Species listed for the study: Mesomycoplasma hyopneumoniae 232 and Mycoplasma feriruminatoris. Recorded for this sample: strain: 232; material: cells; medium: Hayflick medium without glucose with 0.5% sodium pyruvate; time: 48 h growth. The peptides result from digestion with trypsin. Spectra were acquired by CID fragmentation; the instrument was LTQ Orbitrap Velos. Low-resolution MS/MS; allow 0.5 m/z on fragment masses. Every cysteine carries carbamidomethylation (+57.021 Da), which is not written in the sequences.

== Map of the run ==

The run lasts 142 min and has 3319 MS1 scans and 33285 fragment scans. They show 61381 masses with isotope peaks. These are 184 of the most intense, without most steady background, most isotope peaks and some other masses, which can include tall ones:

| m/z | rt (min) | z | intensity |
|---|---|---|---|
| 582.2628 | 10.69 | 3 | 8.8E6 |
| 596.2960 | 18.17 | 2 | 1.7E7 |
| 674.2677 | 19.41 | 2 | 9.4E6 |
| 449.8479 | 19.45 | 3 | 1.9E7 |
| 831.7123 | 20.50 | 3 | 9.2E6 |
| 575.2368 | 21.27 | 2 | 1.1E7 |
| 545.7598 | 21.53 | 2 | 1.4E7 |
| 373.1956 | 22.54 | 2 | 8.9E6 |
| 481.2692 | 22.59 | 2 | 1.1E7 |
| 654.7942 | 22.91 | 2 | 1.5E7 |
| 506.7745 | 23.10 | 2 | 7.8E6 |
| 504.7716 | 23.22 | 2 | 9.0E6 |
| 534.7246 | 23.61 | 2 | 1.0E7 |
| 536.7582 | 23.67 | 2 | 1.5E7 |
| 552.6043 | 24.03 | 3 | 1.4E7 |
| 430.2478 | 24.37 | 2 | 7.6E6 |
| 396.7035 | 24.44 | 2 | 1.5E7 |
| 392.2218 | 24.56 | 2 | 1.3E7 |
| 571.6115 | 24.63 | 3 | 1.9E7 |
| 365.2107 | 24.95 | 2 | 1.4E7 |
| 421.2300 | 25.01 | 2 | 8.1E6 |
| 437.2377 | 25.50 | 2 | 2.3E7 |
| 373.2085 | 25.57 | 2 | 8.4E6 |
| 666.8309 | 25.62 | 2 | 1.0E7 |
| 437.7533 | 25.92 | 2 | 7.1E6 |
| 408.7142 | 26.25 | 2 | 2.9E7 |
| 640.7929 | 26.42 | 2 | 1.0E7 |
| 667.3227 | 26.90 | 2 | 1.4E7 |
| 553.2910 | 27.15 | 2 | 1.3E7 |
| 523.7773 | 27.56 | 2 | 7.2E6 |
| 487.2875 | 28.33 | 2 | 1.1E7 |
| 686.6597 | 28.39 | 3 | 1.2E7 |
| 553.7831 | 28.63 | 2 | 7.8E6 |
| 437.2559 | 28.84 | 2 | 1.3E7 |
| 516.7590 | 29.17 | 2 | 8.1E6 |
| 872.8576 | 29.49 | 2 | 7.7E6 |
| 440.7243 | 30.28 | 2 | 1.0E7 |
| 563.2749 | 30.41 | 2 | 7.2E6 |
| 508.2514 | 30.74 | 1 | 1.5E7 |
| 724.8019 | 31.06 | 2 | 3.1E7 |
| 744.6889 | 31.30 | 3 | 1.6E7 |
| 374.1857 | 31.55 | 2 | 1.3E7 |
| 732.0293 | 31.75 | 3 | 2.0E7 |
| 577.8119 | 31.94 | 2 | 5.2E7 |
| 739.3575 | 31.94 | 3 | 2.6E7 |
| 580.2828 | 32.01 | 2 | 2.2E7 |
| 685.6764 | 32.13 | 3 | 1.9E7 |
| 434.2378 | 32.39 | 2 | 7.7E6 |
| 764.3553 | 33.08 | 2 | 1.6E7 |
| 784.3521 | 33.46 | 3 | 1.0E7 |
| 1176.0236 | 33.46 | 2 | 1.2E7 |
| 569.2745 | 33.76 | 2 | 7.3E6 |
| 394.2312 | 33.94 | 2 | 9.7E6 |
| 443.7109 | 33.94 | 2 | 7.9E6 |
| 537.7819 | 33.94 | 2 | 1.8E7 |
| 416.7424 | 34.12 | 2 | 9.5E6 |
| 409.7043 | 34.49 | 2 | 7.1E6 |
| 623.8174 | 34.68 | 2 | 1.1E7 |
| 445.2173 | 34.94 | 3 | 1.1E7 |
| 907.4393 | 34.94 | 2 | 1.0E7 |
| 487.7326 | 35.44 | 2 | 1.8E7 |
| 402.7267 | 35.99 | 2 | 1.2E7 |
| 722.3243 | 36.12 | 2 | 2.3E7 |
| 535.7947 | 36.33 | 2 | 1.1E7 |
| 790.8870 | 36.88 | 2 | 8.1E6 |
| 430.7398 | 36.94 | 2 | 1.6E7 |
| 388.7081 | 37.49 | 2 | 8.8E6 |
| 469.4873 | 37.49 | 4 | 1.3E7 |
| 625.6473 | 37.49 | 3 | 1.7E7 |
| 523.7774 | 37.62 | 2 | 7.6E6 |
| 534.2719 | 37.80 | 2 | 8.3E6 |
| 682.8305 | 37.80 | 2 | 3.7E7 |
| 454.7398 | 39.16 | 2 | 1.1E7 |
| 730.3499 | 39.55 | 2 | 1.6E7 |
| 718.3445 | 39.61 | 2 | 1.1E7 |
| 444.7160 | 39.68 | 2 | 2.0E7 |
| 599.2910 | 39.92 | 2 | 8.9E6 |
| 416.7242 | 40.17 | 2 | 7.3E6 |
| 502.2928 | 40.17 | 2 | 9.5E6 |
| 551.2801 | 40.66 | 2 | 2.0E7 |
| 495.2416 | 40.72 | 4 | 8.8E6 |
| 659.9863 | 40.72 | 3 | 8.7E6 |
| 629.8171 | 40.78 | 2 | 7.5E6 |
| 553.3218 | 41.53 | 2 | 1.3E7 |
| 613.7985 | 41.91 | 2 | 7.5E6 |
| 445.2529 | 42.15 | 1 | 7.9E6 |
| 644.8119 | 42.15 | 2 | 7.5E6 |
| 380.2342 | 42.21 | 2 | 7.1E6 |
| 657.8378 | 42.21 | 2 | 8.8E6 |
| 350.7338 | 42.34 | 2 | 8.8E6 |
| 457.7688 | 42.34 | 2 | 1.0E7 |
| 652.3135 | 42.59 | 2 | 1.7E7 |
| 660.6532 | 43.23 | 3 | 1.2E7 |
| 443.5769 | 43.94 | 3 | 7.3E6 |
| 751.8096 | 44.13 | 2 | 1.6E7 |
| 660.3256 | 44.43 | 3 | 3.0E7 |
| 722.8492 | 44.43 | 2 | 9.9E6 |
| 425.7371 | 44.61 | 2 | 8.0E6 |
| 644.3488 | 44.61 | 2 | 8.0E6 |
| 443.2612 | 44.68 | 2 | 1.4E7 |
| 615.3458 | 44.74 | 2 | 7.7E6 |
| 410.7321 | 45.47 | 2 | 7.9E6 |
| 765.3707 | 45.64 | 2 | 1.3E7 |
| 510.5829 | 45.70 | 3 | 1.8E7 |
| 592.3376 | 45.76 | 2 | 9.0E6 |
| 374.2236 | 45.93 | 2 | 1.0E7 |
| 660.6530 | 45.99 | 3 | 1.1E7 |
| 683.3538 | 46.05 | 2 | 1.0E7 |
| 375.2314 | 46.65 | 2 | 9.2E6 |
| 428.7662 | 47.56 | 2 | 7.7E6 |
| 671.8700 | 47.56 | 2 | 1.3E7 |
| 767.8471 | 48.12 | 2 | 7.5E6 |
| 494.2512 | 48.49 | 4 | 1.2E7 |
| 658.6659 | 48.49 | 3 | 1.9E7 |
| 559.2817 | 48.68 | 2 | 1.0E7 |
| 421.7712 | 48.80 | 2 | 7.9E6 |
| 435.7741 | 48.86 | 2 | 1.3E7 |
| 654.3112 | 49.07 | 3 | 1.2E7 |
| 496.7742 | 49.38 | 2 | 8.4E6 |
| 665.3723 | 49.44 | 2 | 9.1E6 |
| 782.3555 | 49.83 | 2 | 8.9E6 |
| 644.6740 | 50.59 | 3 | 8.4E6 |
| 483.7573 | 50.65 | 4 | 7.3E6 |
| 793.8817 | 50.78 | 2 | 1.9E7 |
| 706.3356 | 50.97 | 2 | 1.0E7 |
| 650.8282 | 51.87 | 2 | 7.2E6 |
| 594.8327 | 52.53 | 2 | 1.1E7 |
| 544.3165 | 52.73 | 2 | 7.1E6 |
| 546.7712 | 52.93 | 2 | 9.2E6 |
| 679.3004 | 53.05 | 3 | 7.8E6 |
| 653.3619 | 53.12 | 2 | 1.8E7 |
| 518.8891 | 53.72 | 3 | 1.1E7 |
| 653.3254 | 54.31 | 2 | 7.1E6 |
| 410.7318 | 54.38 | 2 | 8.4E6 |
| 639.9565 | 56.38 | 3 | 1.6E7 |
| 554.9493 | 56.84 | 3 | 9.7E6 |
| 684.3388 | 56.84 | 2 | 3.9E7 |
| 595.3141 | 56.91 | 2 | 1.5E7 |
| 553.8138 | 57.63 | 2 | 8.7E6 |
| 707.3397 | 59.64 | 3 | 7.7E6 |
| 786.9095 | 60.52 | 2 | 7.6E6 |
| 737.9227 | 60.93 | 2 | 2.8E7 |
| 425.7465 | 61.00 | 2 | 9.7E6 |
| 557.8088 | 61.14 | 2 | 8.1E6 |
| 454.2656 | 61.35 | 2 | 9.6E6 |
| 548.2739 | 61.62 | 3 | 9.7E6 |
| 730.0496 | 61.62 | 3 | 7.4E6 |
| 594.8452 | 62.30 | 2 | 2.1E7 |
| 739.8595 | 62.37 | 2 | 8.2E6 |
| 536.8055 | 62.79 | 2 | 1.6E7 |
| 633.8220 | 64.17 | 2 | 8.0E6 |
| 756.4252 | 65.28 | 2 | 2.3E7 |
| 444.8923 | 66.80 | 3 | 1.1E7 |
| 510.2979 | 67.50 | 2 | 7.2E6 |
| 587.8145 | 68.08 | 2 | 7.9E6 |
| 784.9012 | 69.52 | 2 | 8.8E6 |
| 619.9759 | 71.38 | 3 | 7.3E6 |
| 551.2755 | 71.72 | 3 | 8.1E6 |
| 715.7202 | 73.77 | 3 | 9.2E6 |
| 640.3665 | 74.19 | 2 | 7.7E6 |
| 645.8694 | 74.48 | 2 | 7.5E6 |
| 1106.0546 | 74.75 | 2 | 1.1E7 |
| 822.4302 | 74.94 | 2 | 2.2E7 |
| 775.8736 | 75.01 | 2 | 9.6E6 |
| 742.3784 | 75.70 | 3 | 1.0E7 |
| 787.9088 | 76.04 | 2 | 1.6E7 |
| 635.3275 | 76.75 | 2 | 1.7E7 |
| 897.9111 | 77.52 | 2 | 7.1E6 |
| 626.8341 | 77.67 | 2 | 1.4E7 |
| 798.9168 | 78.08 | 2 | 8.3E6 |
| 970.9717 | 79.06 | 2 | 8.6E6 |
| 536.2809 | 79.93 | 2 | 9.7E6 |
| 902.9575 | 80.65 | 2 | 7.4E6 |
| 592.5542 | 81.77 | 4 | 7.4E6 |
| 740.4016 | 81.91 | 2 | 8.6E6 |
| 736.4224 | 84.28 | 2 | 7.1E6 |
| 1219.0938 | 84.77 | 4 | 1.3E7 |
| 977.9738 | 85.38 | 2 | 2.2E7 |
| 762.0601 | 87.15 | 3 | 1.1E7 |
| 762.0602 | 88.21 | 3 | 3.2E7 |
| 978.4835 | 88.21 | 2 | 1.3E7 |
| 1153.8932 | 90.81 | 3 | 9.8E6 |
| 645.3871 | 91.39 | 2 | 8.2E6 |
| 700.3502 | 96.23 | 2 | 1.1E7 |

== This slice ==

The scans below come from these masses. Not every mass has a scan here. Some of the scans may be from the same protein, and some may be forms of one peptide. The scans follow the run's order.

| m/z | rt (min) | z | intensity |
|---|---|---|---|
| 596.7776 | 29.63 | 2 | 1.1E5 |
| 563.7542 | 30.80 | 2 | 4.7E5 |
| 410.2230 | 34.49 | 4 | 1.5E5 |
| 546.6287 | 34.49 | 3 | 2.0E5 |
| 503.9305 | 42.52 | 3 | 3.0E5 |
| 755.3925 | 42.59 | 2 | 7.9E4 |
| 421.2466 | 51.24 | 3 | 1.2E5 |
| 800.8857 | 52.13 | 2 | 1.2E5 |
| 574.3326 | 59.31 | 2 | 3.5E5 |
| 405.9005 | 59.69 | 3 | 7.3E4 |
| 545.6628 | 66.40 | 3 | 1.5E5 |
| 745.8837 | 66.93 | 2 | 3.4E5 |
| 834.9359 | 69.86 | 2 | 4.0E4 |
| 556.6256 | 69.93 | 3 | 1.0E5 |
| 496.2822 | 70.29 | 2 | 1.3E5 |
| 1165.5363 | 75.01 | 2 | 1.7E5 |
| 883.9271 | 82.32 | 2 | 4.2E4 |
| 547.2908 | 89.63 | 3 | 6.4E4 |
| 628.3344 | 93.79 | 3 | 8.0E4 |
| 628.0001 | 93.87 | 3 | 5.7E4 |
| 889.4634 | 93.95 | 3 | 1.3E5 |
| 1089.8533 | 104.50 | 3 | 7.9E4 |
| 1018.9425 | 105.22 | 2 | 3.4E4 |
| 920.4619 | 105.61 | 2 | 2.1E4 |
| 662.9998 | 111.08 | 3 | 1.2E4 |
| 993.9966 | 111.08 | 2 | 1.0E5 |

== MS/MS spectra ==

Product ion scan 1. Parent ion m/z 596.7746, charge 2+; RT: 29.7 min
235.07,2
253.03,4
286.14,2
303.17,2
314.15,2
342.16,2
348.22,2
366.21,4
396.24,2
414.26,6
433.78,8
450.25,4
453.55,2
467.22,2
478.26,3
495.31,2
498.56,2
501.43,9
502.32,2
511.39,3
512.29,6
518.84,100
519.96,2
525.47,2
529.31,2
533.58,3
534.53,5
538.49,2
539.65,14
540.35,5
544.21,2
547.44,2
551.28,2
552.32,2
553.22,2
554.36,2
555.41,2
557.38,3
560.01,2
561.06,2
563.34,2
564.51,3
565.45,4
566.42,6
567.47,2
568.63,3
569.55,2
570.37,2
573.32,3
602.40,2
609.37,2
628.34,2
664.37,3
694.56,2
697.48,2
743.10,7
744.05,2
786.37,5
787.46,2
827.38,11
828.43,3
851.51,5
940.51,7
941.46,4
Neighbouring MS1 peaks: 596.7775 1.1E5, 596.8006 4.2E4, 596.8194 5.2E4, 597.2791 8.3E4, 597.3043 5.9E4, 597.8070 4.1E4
Assignments: 539.65 = y9++ | 827.38 = y7+ | 501.43 = a4+ | 940.51 = y8+ | 414.26 = y7++ | 253.03 = b2+ | 450.25 = y4+ | 366.21 = b3+ | 664.37 = y6+ | 828.43 = y7+ isotope | 511.39 = b4-H2O+ | 348.22 = b3-H2O+ | 628.34 = b5+
Peptide call: DHLYVDSESK
Confidence: very likely
Alternative assignments: none
Source protein: DNA topoisomerase 1 (topA, Q601V4, Mesomycoplasma hyopneumoniae)

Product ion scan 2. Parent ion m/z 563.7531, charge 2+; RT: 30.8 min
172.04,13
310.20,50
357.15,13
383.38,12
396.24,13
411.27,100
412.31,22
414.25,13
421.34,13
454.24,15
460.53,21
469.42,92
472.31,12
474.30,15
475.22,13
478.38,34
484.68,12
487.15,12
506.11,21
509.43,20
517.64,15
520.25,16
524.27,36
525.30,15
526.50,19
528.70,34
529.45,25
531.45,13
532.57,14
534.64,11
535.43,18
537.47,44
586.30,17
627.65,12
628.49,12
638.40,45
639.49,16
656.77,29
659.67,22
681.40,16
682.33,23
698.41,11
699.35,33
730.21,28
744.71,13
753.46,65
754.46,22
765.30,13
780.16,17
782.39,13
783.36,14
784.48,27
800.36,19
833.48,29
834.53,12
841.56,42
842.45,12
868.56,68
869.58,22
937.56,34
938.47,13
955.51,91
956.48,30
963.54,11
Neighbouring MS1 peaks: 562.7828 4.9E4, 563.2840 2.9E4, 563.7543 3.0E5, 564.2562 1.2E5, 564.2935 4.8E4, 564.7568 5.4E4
Assignments: 411.27 = y3+ | 955.51 = y8+ | 868.56 = y7+ | 753.46 = y6+ | 310.20 = y2+ | 638.40 = y5+ | 524.27 = y4+ | 478.38 = y8++ | 699.35 = b7-NH3+ | 956.48 = y8+ isotope | 754.46 = y6+ isotope | 412.31 = y3+ isotope | 869.58 = y7+ isotope | 800.36 = b8-NH3+ | 535.43 = y9++ | 586.30 = b6-NH3+ | 639.49 = y5+ isotope | 525.30 = y4+ isotope | 172.04 = b2+ | 357.15 = b4-NH3+ | 698.41 = b7-H2O+
Peptide call: GNSDDNLTYK
Confidence: near certain
Alternative assignments: none
Source protein: PDxFFG protein (mhp165, Q601N7, Mesomycoplasma hyopneumoniae)

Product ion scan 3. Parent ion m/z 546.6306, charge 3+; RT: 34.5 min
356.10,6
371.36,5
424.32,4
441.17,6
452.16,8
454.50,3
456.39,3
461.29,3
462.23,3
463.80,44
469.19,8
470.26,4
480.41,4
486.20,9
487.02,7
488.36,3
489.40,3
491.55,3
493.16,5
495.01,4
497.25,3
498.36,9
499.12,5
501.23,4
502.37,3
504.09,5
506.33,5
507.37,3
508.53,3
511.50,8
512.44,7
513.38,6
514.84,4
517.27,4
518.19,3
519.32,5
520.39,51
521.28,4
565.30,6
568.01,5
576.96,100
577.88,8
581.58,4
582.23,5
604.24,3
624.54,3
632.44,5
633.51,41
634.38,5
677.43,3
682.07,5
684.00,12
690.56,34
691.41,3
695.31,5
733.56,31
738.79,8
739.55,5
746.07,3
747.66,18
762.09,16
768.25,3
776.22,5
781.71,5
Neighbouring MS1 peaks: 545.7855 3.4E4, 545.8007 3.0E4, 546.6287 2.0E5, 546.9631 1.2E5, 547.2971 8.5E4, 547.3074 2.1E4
Assignments: 576.96 = y10++ | 520.39 = y9++ | 463.80 = y8++ | 633.51 = y11++ | 690.56 = y12++ | 747.66 = y13++ | 486.20 = b5+ | 498.36 = b14+++ | 511.50 = y9-H2O++ | 469.19 = b5-NH3+
Peptide call: SGNNLLLGQHATERK
Confidence: near certain
Alternative assignments: none
Source protein: PDxFFG protein (mhp165, Q601N7, Mesomycoplasma hyopneumoniae)

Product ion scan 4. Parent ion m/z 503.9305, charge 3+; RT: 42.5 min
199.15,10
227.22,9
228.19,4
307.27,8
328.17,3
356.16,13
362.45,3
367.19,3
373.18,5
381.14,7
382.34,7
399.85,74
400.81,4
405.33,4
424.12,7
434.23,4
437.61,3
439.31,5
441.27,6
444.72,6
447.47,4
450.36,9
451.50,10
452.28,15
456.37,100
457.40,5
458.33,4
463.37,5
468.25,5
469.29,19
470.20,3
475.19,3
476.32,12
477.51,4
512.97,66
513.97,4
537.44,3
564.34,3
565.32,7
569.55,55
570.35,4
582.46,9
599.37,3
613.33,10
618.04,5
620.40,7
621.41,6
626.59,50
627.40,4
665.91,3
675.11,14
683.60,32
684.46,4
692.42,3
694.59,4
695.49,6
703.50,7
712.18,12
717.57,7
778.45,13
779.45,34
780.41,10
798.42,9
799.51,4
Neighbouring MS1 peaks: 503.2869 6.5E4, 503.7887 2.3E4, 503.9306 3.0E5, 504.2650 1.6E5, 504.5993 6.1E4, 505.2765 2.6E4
Against scan 3, the neutral mass is about 128.10 Da lighter. Moved by the same mass, divided by the ion's charge: that scan's y8++ to 399.85 (y7++ here), y9++ to 456.37 (y8++ here), y10++ to 512.97 (y9++ here), y11++ to 569.55 (y10++ here), y12++ to 626.59 (y11++ here).
Assignments: 456.37 = y8++ | 399.85 = y7++ | 512.97 = y9++ | 569.55 = y10++ | 626.59 = y11++ | 683.60 = y12++ | 469.29 = b5-NH3+ or y13-H2O+++ | 356.16 = b4-NH3+ | 476.32 = y4+ | 712.18 = y13++ | 613.33 = y5+ | 582.46 = b6-NH3+ | 798.42 = y7+ | 307.27 = y5++ | 373.18 = b4+ | 468.25 = b5-H2O+ | 799.51 = y7+ isotope | 405.33 = y3+ | 477.51 = y4+ isotope | 599.37 = b6+
Peptide call: SGNNLLLGQHATER
Confidence: near certain
Alternative assignments: none
Source protein: PDxFFG protein (mhp165, Q601N7, Mesomycoplasma hyopneumoniae)

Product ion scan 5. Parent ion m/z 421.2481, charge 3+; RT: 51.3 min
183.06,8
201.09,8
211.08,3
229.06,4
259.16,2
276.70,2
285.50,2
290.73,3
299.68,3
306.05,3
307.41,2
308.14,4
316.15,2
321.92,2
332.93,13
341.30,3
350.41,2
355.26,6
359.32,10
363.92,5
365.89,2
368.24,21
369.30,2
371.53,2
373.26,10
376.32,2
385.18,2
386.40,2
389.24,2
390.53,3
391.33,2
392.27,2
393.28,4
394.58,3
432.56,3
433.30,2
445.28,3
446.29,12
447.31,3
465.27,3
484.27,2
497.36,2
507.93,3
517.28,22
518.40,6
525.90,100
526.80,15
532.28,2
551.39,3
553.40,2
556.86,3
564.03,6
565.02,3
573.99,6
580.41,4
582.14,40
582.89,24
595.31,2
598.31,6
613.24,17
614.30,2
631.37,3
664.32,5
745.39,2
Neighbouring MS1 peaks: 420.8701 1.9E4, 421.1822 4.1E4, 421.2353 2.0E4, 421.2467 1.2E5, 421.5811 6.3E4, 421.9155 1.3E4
Assignments: 582.14 = y11++ | 517.28 = y5+ | 332.93 = y6++ | 446.29 = y4+ | 373.26 = b7++ | 518.40 = y5+ isotope | 598.31 = b6+ | 664.32 = y6+ | 447.31 = y4+ isotope | 465.27 = b9++ | 553.40 = y10++ | 316.15 = y3-NH3+ | 745.39 = b7+
Peptide call: VGRPSTFAISVK
Confidence: near certain
Alternative assignments: none
Source protein: DNA topoisomerase 1 (topA, Q601V4, Mesomycoplasma hyopneumoniae)

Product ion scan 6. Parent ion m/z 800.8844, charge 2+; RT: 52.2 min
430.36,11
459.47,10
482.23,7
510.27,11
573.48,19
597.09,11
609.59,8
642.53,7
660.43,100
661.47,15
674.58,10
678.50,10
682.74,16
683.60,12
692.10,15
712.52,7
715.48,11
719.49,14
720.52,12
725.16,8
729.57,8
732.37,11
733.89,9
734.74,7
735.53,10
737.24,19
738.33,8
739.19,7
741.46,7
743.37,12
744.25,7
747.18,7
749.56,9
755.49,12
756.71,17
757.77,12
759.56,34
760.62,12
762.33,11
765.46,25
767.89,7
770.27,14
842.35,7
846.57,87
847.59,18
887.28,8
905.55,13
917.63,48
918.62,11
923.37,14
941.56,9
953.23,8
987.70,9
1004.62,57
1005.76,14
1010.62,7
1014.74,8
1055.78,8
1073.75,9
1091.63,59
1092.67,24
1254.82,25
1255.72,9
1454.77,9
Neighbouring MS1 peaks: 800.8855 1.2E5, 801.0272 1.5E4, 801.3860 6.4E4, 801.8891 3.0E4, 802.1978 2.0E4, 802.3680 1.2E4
Assignments: 660.43 = y6+ | 846.57 = y8+ | 1091.63 = y11+ | 1004.62 = y10+ | 917.63 = y9+ | 759.56 = y7+ | 1254.82 = y12+ | 1092.67 = y11+ isotope | 573.48 = y5+ | 847.59 = y8+ isotope | 661.47 = y6+ isotope | 692.10 = y13++ | 1005.76 = y10+ isotope | 755.49 = b7+ | 760.62 = y7+ isotope | 510.27 = b4+ | 918.62 = y9+ isotope | 735.53 = y14++ | 459.47 = y4+ or y9++ | 1454.77 = b14+ | 941.56 = b9+ | 1255.72 = y12+ isotope | 1010.62 = b10-H2O+ | 482.23 = a4+ | 741.46 = y7-H2O+ | 842.35 = b8+ | 642.53 = y6-H2O+
Peptide call: MSQYSSASVSNALQK
Confidence: near certain
Alternative assignments: none
Source protein: DNA topoisomerase 1 (topA, Q601V4, Mesomycoplasma hyopneumoniae)

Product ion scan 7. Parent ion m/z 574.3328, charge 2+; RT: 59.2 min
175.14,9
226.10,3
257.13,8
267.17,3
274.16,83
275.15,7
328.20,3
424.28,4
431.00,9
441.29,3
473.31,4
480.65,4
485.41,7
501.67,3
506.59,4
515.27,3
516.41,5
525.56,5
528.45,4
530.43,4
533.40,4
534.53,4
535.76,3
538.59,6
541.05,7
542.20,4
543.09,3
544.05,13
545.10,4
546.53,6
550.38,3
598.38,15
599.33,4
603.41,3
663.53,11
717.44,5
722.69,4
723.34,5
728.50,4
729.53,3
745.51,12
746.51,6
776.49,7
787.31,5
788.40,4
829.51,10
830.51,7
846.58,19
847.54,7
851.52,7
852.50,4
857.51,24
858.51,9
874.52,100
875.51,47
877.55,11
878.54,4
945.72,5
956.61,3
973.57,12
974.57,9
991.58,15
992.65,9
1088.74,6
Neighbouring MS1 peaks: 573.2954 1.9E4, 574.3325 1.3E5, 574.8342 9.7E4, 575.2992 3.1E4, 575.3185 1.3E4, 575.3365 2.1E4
Assignments: 874.52 = b7+ | 274.16 = y2+ | 875.51 = b7+ isotope | 857.51 = b7-NH3+ | 846.58 = a7+ | 598.38 = b5+ | 991.58 = y8+ | 973.57 = b8+ | 745.51 = b6+ | 663.53 = y5+ | 877.55 = y7+ | 175.14 = y1+ | 858.51 = b7-NH3+ isotope | 992.65 = y8+ isotope | 257.13 = y2-NH3+ | 485.41 = b4+ | 776.49 = y6+ | 746.51 = b6+ isotope | 717.44 = a6+ | 878.54 = y7+ isotope | 728.50 = b6-NH3+ | 599.33 = b5+ isotope | 550.38 = y4+ | 956.61 = b8-NH3+
Peptide call: RNTILFEVR
Confidence: near certain
Alternative assignments: none
Source protein: Large ribosomal subunit protein uL16 (rplP, Q601K7, Mesomycoplasma hyopneumoniae)

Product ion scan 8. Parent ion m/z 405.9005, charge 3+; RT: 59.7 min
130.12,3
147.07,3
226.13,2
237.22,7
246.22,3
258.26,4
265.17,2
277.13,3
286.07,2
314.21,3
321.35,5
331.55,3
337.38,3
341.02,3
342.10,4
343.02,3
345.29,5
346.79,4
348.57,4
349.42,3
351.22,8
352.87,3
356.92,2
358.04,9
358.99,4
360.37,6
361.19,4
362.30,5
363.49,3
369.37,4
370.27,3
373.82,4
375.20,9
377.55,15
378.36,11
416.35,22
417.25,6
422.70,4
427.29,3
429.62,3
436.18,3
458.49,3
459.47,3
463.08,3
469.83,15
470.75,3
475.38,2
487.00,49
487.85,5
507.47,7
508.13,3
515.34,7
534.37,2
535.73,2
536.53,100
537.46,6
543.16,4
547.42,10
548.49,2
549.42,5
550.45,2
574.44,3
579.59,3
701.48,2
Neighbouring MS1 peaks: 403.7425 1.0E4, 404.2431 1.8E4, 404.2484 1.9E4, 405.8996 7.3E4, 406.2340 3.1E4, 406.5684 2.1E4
Assignments: 536.53 = y9++ | 487.00 = y8++ | 416.35 = y4+ | 358.04 = y9+++ | 351.22 = b6++ or y6++ | 417.25 = y4+ isotope | 345.29 = y3+ | 246.22 = y2+ | 147.07 = y1+
Peptide call: GSVDRWVAVVK
Confidence: near certain
Alternative assignments: none
Source protein: Large ribosomal subunit protein uL16 (rplP, Q601K7, Mesomycoplasma hyopneumoniae)

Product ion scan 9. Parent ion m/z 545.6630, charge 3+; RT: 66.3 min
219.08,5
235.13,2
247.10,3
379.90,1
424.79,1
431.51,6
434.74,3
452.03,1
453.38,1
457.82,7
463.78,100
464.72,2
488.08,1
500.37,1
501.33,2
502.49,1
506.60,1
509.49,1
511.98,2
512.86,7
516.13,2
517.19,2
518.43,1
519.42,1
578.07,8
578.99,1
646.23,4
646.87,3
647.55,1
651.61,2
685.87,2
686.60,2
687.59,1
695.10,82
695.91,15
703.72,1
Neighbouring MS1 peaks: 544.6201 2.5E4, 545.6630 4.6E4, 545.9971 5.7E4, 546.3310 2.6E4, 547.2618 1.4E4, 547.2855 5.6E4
Assignments: none
Peptide call: no peptide assigned

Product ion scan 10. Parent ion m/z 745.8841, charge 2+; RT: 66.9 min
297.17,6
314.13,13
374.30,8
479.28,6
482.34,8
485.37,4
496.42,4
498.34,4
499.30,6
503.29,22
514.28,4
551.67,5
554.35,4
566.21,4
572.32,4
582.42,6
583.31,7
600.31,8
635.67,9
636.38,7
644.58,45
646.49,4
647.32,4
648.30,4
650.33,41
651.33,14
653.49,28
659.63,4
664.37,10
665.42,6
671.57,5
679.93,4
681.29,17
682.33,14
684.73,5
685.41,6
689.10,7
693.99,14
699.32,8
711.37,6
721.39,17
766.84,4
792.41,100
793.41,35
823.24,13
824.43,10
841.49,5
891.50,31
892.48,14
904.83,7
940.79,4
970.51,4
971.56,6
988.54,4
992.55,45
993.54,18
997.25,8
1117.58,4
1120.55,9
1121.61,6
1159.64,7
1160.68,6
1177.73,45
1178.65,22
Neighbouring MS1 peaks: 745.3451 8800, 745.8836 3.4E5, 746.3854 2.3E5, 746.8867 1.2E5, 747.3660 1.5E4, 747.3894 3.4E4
Assignments: 792.41 = y7+ | 992.55 = y9+ | 644.58 = y12-H2O++ | 1177.73 = y11+ | 650.33 = y5+ | 793.41 = y7+ isotope | 891.50 = y8+ | 653.49 = y12++ | 1178.65 = y11+ isotope | 503.29 = y4+ | 993.54 = y9+ isotope | 681.29 = b7-H2O+ | 721.39 = y6+ | 892.48 = y8+ isotope | 651.33 = y5+ isotope | 314.13 = b3+ | 1120.55 = y10+ | 699.32 = b7+ | 600.31 = b6+ | 374.30 = y3+ | 482.34 = b5-NH3+ | 1159.64 = y11-H2O+ | 583.31 = b6-NH3+ | 499.30 = b5+ | 582.42 = b6-H2O+ | 297.17 = b3-NH3+ | 971.56 = b10-NH3+ | 1121.61 = y10+ isotope | 841.49 = b9+ | 988.54 = b10+ | 1117.58 = b11+ | 970.51 = b10-H2O+ | 485.37 = y4-H2O+ | 572.32 = a6+
Peptide call: NAQGQTVAAFENLK
Confidence: near certain
Alternative assignments: none
Source protein: PDxFFG protein (mhp165, Q601N7, Mesomycoplasma hyopneumoniae)

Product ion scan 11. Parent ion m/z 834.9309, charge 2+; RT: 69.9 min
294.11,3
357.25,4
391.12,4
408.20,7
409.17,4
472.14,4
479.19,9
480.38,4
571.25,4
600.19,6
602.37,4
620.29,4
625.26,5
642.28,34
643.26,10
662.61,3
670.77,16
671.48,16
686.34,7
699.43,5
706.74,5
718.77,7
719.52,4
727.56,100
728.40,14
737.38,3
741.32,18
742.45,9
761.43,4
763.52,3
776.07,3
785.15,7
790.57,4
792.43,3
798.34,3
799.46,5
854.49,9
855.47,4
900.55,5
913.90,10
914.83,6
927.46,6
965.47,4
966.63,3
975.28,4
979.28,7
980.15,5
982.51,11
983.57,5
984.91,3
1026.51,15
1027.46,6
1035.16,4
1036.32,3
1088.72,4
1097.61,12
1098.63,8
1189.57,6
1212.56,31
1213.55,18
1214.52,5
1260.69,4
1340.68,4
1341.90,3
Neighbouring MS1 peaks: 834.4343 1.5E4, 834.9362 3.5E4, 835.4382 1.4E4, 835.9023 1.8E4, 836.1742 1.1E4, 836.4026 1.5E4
Assignments: 727.56 = y12++ | 642.28 = y5+ | 1212.56 = y10+ | 1213.55 = y10+ isotope | 741.32 = y6+ | 670.77 = y11++ | 1026.51 = b9+ | 1097.61 = y9+ | 982.51 = y8+ | 643.26 = y5+ isotope | 479.19 = y4+ | 854.49 = y7+ | 742.45 = y6+ isotope | 1098.63 = y9+ isotope | 686.34 = b6+ | 408.20 = y3+ | 1027.46 = b9+ isotope | 927.46 = b8+ | 1189.57 = b10+ | 983.57 = y8+ isotope | 625.26 = y5-NH3+ | 1340.68 = y11+ | 391.12 = y3-NH3+ | 965.47 = y8-NH3+ | 571.25 = b5+ | 855.47 = y7+ isotope | 480.38 = y4+ isotope | 1260.69 = b11+ | 966.63 = y8-NH3+ isotope | 294.11 = y2+
Peptide call: VDIKDDQLVYANFK selected as M+1
Confidence: very likely
Alternative assignments: none
Source protein: PDxFFG protein (mhp165, Q601N7, Mesomycoplasma hyopneumoniae)

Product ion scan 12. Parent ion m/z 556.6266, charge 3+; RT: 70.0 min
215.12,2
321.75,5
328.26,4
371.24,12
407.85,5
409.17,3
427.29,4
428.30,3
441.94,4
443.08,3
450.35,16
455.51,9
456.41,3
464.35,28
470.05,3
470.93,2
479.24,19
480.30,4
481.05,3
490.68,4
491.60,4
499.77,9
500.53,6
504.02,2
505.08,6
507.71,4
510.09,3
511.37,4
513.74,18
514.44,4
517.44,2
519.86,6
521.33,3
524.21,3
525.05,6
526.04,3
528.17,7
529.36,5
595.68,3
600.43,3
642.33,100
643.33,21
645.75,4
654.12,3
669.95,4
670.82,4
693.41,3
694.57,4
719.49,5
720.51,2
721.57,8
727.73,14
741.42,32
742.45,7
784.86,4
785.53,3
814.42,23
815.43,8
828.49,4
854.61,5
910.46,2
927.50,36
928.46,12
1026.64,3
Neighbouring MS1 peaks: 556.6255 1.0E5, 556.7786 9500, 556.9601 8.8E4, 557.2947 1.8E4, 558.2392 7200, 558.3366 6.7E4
Assignments: 642.33 = y5+ | 927.50 = b8+ | 741.42 = y6+ | 464.35 = b8++ | 814.42 = b7+ | 643.33 = y5+ isotope | 479.24 = y4+ | 513.74 = b9++ | 727.73 = y12++ | 371.24 = y6++ | 928.46 = b8+ isotope | 455.51 = b8-H2O++ | 815.43 = b7+ isotope | 742.45 = y6+ isotope | 407.85 = b7++ | 854.61 = y7+ | 480.30 = y4+ isotope | 670.82 = y11++ | 328.26 = b3+ | 1026.64 = b9+ | 215.12 = b2+
Peptide call: VDIKDDQLVYANFK
Confidence: near certain
Alternative assignments: none
Source protein: PDxFFG protein (mhp165, Q601N7, Mesomycoplasma hyopneumoniae)

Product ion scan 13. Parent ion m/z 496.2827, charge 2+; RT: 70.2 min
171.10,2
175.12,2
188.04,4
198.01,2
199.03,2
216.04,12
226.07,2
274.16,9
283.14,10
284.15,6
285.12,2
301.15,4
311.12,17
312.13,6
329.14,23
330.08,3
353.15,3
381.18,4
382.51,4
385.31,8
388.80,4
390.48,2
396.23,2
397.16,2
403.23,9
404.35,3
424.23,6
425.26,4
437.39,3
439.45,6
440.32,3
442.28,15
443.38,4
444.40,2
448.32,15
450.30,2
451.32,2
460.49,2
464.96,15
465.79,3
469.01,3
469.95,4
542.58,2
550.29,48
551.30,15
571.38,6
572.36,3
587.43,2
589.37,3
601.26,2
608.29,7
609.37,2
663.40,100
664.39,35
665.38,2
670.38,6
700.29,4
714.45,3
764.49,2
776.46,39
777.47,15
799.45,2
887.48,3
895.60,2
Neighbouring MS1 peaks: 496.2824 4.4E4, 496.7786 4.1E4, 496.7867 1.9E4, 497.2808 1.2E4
Against scan 7, this peptide measures about 156.10 Da lighter. Recurring here: that scan's y1+, y2+, y4+, y5+ and y6+. Shifted by that mass: that scan's b4+ to 329.14 (b3+ here), b5+ to 442.28 (b4+ here), b6+ to 589.37 (b5+ here).
Assignments: 663.40 = y5+ | 550.29 = y4+ | 776.46 = y6+ | 664.39 = y5+ isotope | 329.14 = b3+ | 311.12 = b3-H2O+ | 777.47 = y6+ isotope | 442.28 = b4+ | 551.30 = y4+ isotope | 216.04 = b2+ | 274.16 = y2+ | 403.23 = y3+ | 571.38 = b5-H2O+ | 424.23 = b4-H2O+ | 443.38 = b4+ isotope | 188.04 = a2+ | 700.29 = b6-H2O+ | 301.15 = a3+ | 404.35 = y3+ isotope | 589.37 = b5+ | 799.45 = b7-H2O+ | 175.12 = y1+ | 199.03 = b2-NH3+
Peptide call: NTILFEVR
Confidence: near certain
Alternative assignments: none
Source protein: Large ribosomal subunit protein uL16 (rplP, Q601K7, Mesomycoplasma hyopneumoniae)

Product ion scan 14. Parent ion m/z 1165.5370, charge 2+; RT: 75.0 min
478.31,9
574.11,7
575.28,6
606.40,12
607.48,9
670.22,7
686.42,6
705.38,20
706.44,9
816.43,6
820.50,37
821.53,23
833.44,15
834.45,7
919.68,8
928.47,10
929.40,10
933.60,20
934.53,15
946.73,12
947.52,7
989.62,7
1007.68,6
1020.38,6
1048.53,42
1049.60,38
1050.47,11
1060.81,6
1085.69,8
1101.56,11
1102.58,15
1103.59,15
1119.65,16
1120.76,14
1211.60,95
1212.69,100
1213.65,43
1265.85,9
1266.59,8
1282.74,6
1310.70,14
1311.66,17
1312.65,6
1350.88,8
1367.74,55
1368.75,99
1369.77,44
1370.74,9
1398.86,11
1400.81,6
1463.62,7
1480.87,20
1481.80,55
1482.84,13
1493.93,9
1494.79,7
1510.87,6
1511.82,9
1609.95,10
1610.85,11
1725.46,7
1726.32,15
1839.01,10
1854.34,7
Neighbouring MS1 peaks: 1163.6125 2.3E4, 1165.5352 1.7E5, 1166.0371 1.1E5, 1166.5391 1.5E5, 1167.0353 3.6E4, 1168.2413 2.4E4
Assignments: 1211.60 = y10+ | 1367.74 = y12+ | 1048.53 = y9+ | 820.50 = y7+ | 821.53 = y7+ isotope | 933.60 = y8+ | 705.38 = y6+ | 1480.87 = y13+ | 1119.65 = b10+ | 833.44 = b7-NH3+ | 1102.58 = b10-NH3+ | 934.53 = y8+ isotope | 1310.70 = y11+ | 1120.76 = b10+ isotope | 606.40 = y5+ | 1610.85 = y14+ isotope | 1101.56 = b10-H2O+ | 1609.95 = y14+ | 478.31 = y4+ | 706.44 = y6+ isotope | 919.68 = y16++ | 834.45 = b7-NH3+ isotope | 1282.74 = b11+ | 1510.87 = b13+
Peptide call: IYSENNELGVYDIDVQSDEK
Confidence: near certain
Alternative assignments: none
Source protein: PDxFFG protein (mhp165, Q601N7, Mesomycoplasma hyopneumoniae)

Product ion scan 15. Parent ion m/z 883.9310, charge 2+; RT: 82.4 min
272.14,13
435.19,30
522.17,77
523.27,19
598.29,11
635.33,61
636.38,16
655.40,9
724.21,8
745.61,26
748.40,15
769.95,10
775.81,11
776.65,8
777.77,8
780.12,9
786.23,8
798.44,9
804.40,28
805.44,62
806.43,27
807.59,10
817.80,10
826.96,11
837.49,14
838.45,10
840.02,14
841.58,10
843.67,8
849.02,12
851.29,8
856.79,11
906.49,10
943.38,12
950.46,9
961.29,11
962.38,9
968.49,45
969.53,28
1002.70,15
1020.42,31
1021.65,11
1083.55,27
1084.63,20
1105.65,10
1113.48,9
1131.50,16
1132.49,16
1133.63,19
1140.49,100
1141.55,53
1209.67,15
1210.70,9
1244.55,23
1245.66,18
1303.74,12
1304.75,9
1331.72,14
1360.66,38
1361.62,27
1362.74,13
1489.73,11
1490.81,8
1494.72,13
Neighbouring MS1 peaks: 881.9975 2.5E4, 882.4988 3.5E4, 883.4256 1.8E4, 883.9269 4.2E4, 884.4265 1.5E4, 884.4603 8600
Assignments: 1140.49 = y10+ | 522.17 = y4+ | 805.44 = y7+ | 635.33 = y5+ | 1141.55 = y10+ isotope | 968.49 = y8+ | 1360.66 = y12+ | 435.19 = y3+ | 969.53 = y8+ isotope | 1361.62 = y12+ isotope | 806.43 = y7+ isotope | 1083.55 = y9+ | 745.61 = y13++ | 1244.55 = b11+ | 1084.63 = y9+ isotope | 523.27 = y4+ isotope | 1245.66 = b11+ isotope | 636.38 = y5+ isotope | 1131.50 = b10+ | 748.40 = y6+ | 1331.72 = b12+ | 1494.72 = b13+ | 272.14 = y2+ | 943.38 = b8-H2O+ | 1303.74 = y11+ | 961.29 = b8+ | 1489.73 = y13+ | 826.96 = y14++ | 598.29 = a5+ | 1304.75 = y11+ isotope | 1113.48 = b10-H2O+ | 962.38 = b8+ isotope | 950.46 = y8-H2O+ | 798.44 = b7+ | 1490.81 = y13+ isotope
Peptide call: LYEGYGDYGLISYPR selected as M+1
Confidence: near certain
Alternative assignments: none
Source protein: DNA topoisomerase 1 (topA, Q601V4, Mesomycoplasma hyopneumoniae)

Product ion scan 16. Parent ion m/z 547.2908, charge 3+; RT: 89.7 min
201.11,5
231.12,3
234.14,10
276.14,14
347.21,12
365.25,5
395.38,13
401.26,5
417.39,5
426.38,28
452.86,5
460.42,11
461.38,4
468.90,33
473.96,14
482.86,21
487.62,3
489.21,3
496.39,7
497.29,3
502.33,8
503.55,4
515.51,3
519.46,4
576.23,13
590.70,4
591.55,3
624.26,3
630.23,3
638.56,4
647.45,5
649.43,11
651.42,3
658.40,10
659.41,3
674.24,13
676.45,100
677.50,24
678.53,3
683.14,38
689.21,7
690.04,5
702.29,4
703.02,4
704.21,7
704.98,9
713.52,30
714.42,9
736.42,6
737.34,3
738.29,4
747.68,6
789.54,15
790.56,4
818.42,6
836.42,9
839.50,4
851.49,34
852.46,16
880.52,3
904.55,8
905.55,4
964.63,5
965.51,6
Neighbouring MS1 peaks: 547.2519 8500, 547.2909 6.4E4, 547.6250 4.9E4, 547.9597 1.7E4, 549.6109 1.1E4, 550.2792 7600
Assignments: 676.45 = y6+ | 683.14 = y12++ | 851.49 = b7+ | 426.38 = b7++ | 677.50 = y6+ isotope | 482.86 = b8++ | 852.46 = b7+ isotope | 789.54 = y7+ | 276.14 = b2+ | 473.96 = b8-H2O++ | 395.38 = y7++ | 347.21 = y3+ | 649.43 = b5+ | 460.42 = y4+ | 658.40 = y6-H2O+ | 234.14 = y2+ | 502.33 = b4+ | 904.55 = y8+ | 496.39 = y9++ | 736.42 = b6+ | 452.86 = y8++ | 964.63 = b8+ | 647.45 = b11++ | 461.38 = y4+ isotope | 905.55 = y8+ isotope | 790.56 = y7+ isotope | 737.34 = b6+ isotope
Peptide call: FKPEFSDIESLISK
Confidence: near certain
Alternative assignments: none
Source protein: DNA topoisomerase 1 (topA, Q601V4, Mesomycoplasma hyopneumoniae)

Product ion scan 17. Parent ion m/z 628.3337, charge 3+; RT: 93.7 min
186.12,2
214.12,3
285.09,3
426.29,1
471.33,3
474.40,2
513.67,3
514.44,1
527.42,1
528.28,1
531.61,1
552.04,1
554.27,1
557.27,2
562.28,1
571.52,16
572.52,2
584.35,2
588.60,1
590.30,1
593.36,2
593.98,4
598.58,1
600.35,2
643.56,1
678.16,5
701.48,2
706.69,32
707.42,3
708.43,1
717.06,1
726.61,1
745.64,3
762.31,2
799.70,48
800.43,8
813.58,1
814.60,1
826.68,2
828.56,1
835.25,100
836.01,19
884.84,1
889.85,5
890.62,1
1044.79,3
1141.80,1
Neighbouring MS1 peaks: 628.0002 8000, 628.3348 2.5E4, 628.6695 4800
Assignments: 835.25 = y15++ | 799.70 = y14++ | 706.69 = y13++ | 571.52 = y10++ | 678.16 = y12++ | 214.12 = b2+ | 285.09 = b3+ | 513.67 = b10++ | 186.12 = a2+
Peptide call: NVAWGPDAITLEHFALK selected as M+1
Confidence: very likely
Alternative assignments: none
Source protein: PDxFFG protein (mhp165, Q601N7, Mesomycoplasma hyopneumoniae)

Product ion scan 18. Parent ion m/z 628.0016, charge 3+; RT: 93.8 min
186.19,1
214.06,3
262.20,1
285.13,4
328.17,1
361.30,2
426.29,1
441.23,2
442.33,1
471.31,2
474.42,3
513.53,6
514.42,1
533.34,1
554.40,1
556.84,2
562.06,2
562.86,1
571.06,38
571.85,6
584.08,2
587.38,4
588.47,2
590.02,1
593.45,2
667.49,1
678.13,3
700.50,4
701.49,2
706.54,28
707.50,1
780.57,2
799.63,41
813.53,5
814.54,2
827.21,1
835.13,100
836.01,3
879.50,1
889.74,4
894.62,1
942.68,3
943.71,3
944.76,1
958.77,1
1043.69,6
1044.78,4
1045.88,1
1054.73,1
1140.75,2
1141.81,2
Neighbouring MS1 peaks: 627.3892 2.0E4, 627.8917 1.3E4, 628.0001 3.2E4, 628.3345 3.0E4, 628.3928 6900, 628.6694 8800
Assignments: 835.13 = y15++ | 799.63 = y14++ | 706.54 = y13++ | 513.53 = b10++ | 285.13 = b3+ | 678.13 = y12++ | 214.06 = b2+
Peptide call: NVAWGPDAITLEHFALK
Confidence: very likely
Alternative assignments: none
Source protein: PDxFFG protein (mhp165, Q601N7, Mesomycoplasma hyopneumoniae)

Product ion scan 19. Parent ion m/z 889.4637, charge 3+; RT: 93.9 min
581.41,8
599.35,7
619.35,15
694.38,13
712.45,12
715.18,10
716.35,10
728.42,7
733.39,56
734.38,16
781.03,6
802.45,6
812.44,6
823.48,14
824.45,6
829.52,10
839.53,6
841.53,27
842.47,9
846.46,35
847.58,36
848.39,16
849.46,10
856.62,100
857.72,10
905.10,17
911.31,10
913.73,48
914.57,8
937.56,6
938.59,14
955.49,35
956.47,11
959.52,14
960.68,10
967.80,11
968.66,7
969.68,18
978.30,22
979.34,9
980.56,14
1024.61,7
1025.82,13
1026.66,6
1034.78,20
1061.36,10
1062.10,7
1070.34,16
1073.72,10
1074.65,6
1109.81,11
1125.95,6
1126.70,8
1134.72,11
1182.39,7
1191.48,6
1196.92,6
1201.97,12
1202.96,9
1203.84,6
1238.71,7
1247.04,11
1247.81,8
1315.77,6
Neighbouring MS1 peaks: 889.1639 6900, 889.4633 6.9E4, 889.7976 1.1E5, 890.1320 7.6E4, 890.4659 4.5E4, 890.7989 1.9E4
Assignments: 856.62 = y15++ | 733.39 = y6+ | 913.73 = y16++ | 847.58 = y15-H2O++ | 846.46 = y7+ | 955.49 = b9+ | 841.53 = b8+ | 978.30 = y17++ | 1034.78 = y18++ | 1070.34 = y19++ | 734.38 = y6+ isotope | 619.35 = y5+ | 959.52 = y8+ | 823.48 = b8-H2O+ | 694.38 = b7-H2O+ | 712.45 = b7+ | 956.47 = b9+ isotope | 967.80 = b18++ | 1134.72 = y20++ | 911.31 = b17++ | 960.68 = y8+ isotope | 715.18 = y12++ | 1073.72 = y9+ | 842.47 = b8+ isotope | 581.41 = b6-H2O+ | 599.35 = b6+ | 1074.65 = y9+ isotope | 824.45 = b8-H2O+ isotope | 1315.77 = y11+ | 937.56 = b9-H2O+
Peptide call: TAILEALENPGELNQNLINSQQTR
Confidence: near certain
Alternative assignments: none
Source protein: DNA topoisomerase 1 (topA, Q601V4, Mesomycoplasma hyopneumoniae)

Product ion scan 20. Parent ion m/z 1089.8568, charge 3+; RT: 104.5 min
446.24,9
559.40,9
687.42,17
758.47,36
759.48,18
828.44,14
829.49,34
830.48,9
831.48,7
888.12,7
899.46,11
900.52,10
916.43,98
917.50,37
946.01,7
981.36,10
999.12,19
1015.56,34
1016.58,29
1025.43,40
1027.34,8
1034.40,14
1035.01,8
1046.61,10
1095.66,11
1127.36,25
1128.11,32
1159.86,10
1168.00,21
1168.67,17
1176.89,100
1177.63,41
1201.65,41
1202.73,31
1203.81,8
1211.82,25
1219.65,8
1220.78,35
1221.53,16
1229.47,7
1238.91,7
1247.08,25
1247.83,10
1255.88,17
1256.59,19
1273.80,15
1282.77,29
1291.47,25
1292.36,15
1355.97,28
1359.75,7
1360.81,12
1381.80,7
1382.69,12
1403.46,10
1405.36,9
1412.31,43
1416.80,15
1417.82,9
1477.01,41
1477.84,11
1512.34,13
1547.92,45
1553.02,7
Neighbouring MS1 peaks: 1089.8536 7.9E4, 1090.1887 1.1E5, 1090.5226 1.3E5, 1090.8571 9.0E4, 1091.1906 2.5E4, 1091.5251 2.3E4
Assignments: 1176.89 = b23++ | 916.43 = y9+ | 1201.65 = y11+ | 917.50 = y9+ isotope | 758.47 = y7+ | 1220.78 = y24++ | 829.49 = y8+ | 1015.56 = y10+ | 1202.73 = y11+ isotope | 1127.36 = b22++ | 1291.47 = b26++ | 1168.00 = b23-NH3++ or b23-H2O++ | 759.48 = y7+ isotope | 1255.88 = b25++ | 687.42 = y6+ | 1416.80 = y14+ | 828.44 = b8+ | 1034.40 = b21++ | 899.46 = b9+ | 1046.61 = b10+ | 559.40 = y5+ | 830.48 = y8+ isotope | 446.24 = y4+ | 1417.82 = y14+ isotope | 946.01 = b19-H2O++ | 1359.75 = y13+
Peptide call: DAHSGNFVAFGDYGLQATGSAWVSAAQIEAAR
Confidence: near certain
Alternative assignments: none
Source protein: Large ribosomal subunit protein uL16 (rplP, Q601K7, Mesomycoplasma hyopneumoniae)

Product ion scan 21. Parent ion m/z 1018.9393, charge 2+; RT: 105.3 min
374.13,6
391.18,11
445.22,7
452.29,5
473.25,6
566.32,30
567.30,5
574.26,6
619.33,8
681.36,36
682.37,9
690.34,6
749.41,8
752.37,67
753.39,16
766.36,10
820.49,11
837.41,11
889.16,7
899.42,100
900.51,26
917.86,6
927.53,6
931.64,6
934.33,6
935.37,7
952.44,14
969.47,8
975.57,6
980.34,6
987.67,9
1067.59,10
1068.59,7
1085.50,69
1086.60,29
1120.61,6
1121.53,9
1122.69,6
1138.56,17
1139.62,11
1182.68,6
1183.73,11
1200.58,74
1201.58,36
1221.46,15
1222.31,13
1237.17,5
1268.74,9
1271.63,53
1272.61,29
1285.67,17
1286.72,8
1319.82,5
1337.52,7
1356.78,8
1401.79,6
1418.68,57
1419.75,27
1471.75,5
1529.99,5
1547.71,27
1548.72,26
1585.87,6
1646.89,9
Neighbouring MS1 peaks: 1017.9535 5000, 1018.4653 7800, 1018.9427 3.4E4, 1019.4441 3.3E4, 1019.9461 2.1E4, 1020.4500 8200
Assignments: 899.42 = y7+ | 1200.58 = y9+ | 1085.50 = y8+ | 752.37 = y6+ | 1418.68 = y11+ | 1271.63 = y10+ | 681.36 = y5+ | 1201.58 = y9+ isotope | 566.32 = y4+ | 1086.60 = y8+ isotope | 1272.61 = y10+ isotope | 1547.71 = y12+ | 1419.75 = y11+ isotope | 900.51 = y7+ isotope | 1548.72 = y12+ isotope | 1138.56 = b9+ | 1285.67 = b10+ | 753.39 = y6+ isotope | 952.44 = b8+ | 1139.62 = b9+ isotope | 820.49 = b7-NH3+ | 837.41 = b7+ | 391.18 = b3+ | 1067.59 = y8-H2O+ | 766.36 = b6+ | 1121.53 = b9-NH3+ | 1646.89 = y13+ | 682.37 = y5+ isotope | 749.41 = b6-NH3+ | 1286.72 = b10+ isotope | 1356.78 = b11+ | 619.33 = b5+ | 935.37 = b8-NH3+ | 473.25 = b4-NH3+ | 1401.79 = y11-NH3+ | 934.33 = b8-H2O+ | 1122.69 = b9-NH3+ isotope | 1120.61 = b9-H2O+ | 1585.87 = b13+ | 1182.68 = y9-H2O+ | 374.13 = b3-NH3+ | 1471.75 = b12+ | 567.30 = y4+ isotope | 452.29 = y3+
Peptide call: FNEVEFADWFADNYNR
Confidence: near certain
Alternative assignments: none
Source protein: PDxFFG protein (mhp165, Q601N7, Mesomycoplasma hyopneumoniae)

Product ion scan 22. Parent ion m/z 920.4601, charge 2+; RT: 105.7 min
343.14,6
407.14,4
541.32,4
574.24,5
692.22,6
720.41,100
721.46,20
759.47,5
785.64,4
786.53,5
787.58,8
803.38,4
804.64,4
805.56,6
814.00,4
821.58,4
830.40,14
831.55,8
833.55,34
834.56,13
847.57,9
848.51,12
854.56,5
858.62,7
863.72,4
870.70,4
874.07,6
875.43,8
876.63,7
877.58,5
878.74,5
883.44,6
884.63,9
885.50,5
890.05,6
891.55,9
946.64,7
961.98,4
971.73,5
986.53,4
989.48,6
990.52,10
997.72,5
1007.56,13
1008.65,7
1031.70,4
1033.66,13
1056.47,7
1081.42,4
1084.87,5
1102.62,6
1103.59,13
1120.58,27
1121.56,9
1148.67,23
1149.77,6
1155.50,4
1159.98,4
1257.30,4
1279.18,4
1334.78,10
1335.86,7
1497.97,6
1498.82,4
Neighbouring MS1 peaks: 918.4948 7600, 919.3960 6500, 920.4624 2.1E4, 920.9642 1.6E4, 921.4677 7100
Assignments: 720.41 = y6+ | 833.55 = y7+ | 1120.58 = b9+ | 1148.67 = y10+ | 721.46 = y6+ isotope | 1033.66 = y9+ | 834.56 = y7+ isotope | 1007.56 = b8+ | 1103.59 = b9-NH3+ | 1334.78 = y11+ | 990.52 = b8-NH3+ | 1121.56 = b9+ isotope | 946.64 = y8+ | 1335.86 = y11+ isotope | 1008.65 = b8+ isotope | 1149.77 = y10+ isotope | 692.22 = b5+ | 343.14 = b3+ | 989.48 = b8-H2O+ | 1102.62 = b9-H2O+ | 814.00 = y13++
Peptide call: VNEYWDSLLPSEFIK
Confidence: near certain
Alternative assignments: none
Source protein: PDxFFG protein (mhp165, Q601N7, Mesomycoplasma hyopneumoniae)

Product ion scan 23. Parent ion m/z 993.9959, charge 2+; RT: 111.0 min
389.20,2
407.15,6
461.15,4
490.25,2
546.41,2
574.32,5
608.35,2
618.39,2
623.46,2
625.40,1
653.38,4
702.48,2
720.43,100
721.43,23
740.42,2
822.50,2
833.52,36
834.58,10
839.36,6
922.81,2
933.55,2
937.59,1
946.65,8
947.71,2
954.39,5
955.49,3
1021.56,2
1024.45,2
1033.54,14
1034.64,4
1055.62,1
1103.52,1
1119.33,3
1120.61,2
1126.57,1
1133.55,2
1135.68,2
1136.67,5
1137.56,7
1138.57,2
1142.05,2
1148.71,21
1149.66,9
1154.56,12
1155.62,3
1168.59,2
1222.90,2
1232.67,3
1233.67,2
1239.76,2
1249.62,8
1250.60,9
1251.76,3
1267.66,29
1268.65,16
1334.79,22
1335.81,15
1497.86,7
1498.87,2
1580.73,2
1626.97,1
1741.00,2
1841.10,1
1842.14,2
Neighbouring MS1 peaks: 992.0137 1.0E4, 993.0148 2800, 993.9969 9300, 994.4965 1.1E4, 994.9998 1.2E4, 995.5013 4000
Relative to scan 22, this peptide measures about 147.07 Da heavier. Recurring here: that scan's y6+, y7+, y8+, y9+, y10+ and y11+. Shifted by that mass: that scan's b3+ to 490.25 (b4+ here), b5+ to 839.36 (b6+ here), b8+ to 1154.56 (b9+ here), b9+ to 1267.66 (b10+ here).
Assignments: 720.43 = y6+ | 833.52 = y7+ | 1267.66 = b10+ | 721.43 = y6+ isotope | 1334.79 = y11+ | 1148.71 = y10+ | 1268.65 = b10+ isotope | 1335.81 = y11+ isotope | 1033.54 = y9+ | 1154.56 = b9+ | 834.58 = y7+ isotope | 1250.60 = b10-NH3+ | 1149.66 = y10+ isotope | 1249.62 = b10-H2O+ | 946.65 = y8+ | 1497.86 = y12+ | 1137.56 = b9-NH3+ | 839.36 = b6+ | 1136.67 = b9-H2O+ | 954.39 = b7+ | 1034.64 = y9+ isotope | 653.38 = b5+ | 1155.62 = b9+ isotope | 955.49 = b7+ isotope | 1251.76 = b10-NH3+ isotope | 947.71 = y8+ isotope | 822.50 = b6-NH3+ | 1498.87 = y12+ isotope | 702.48 = y6-H2O+ | 490.25 = b4+ | 1138.57 = b9-NH3+ isotope | 1580.73 = b13+ | 1024.45 = b8-NH3+
Peptide call: FVNEYWDSLLPSEFIK
Confidence: near certain
Alternative assignments: none
Source protein: PDxFFG protein (mhp165, Q601N7, Mesomycoplasma hyopneumoniae)

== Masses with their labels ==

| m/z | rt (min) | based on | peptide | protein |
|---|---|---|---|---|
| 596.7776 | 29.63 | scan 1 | DHLYVDSESK | topA |
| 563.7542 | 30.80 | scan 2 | GNSDDNLTYK | mhp165 |
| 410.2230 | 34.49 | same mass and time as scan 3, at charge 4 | SGNNLLLGQHATERK | mhp165 |
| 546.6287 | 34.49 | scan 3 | SGNNLLLGQHATERK | mhp165 |
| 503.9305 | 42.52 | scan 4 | SGNNLLLGQHATER | mhp165 |
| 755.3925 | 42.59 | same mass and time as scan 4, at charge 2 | SGNNLLLGQHATER | mhp165 |
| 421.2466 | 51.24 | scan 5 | VGRPSTFAISVK | topA |
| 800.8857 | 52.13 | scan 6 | MSQYSSASVSNALQK | topA |
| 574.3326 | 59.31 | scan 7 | RNTILFEVR | rplP |
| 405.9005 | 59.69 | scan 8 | GSVDRWVAVVK | rplP |
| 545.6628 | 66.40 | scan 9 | not assigned | - |
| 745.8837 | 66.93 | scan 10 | NAQGQTVAAFENLK | mhp165 |
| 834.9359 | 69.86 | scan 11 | VDIKDDQLVYANFK selected as M+1 | mhp165 |
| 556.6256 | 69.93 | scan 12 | VDIKDDQLVYANFK | mhp165 |
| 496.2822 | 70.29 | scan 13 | NTILFEVR | rplP |
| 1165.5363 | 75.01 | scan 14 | IYSENNELGVYDIDVQSDEK | mhp165 |
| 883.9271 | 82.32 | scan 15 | LYEGYGDYGLISYPR selected as M+1 | topA |
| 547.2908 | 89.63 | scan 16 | FKPEFSDIESLISK | topA |
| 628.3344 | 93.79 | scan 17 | NVAWGPDAITLEHFALK selected as M+1 | mhp165 |
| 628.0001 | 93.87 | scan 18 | NVAWGPDAITLEHFALK | mhp165 |
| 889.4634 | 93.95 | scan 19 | TAILEALENPGELNQNLINSQQTR | topA |
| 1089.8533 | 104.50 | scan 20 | DAHSGNFVAFGDYGLQATGSAWVSAAQIEAAR | rplP |
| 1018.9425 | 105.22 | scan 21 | FNEVEFADWFADNYNR | mhp165 |
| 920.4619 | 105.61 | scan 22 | VNEYWDSLLPSEFIK | mhp165 |
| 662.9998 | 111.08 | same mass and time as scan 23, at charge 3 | FVNEYWDSLLPSEFIK | mhp165 |
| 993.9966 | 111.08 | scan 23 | FVNEYWDSLLPSEFIK | mhp165 |

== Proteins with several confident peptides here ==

- Scans 1, 5, 6, 15, 16 and 19: 6 peptides of DNA topoisomerase 1 (topA, Q601V4, Mesomycoplasma hyopneumoniae). These scans cover residues 116-139, 271-300, 426-439, 478-489 and 493-502 of its 636 residues.
- Scans 2, 3, 4, 10, 11, 12, 14, 17, 18, 21, 22 and 23: 10 peptides of PDxFFG protein (mhp165, Q601N7, Mesomycoplasma hyopneumoniae). These scans cover residues 30-77, 95-110, 124-139, 147-163, 169-183 and 209-218 of its 2047 residues.
- Scans 7, 8, 13 and 20: 4 peptides of Large ribosomal subunit protein uL16 (rplP, Q601K7, Mesomycoplasma hyopneumoniae). These scans cover residues 21-52 and 89-108 of its 136 residues.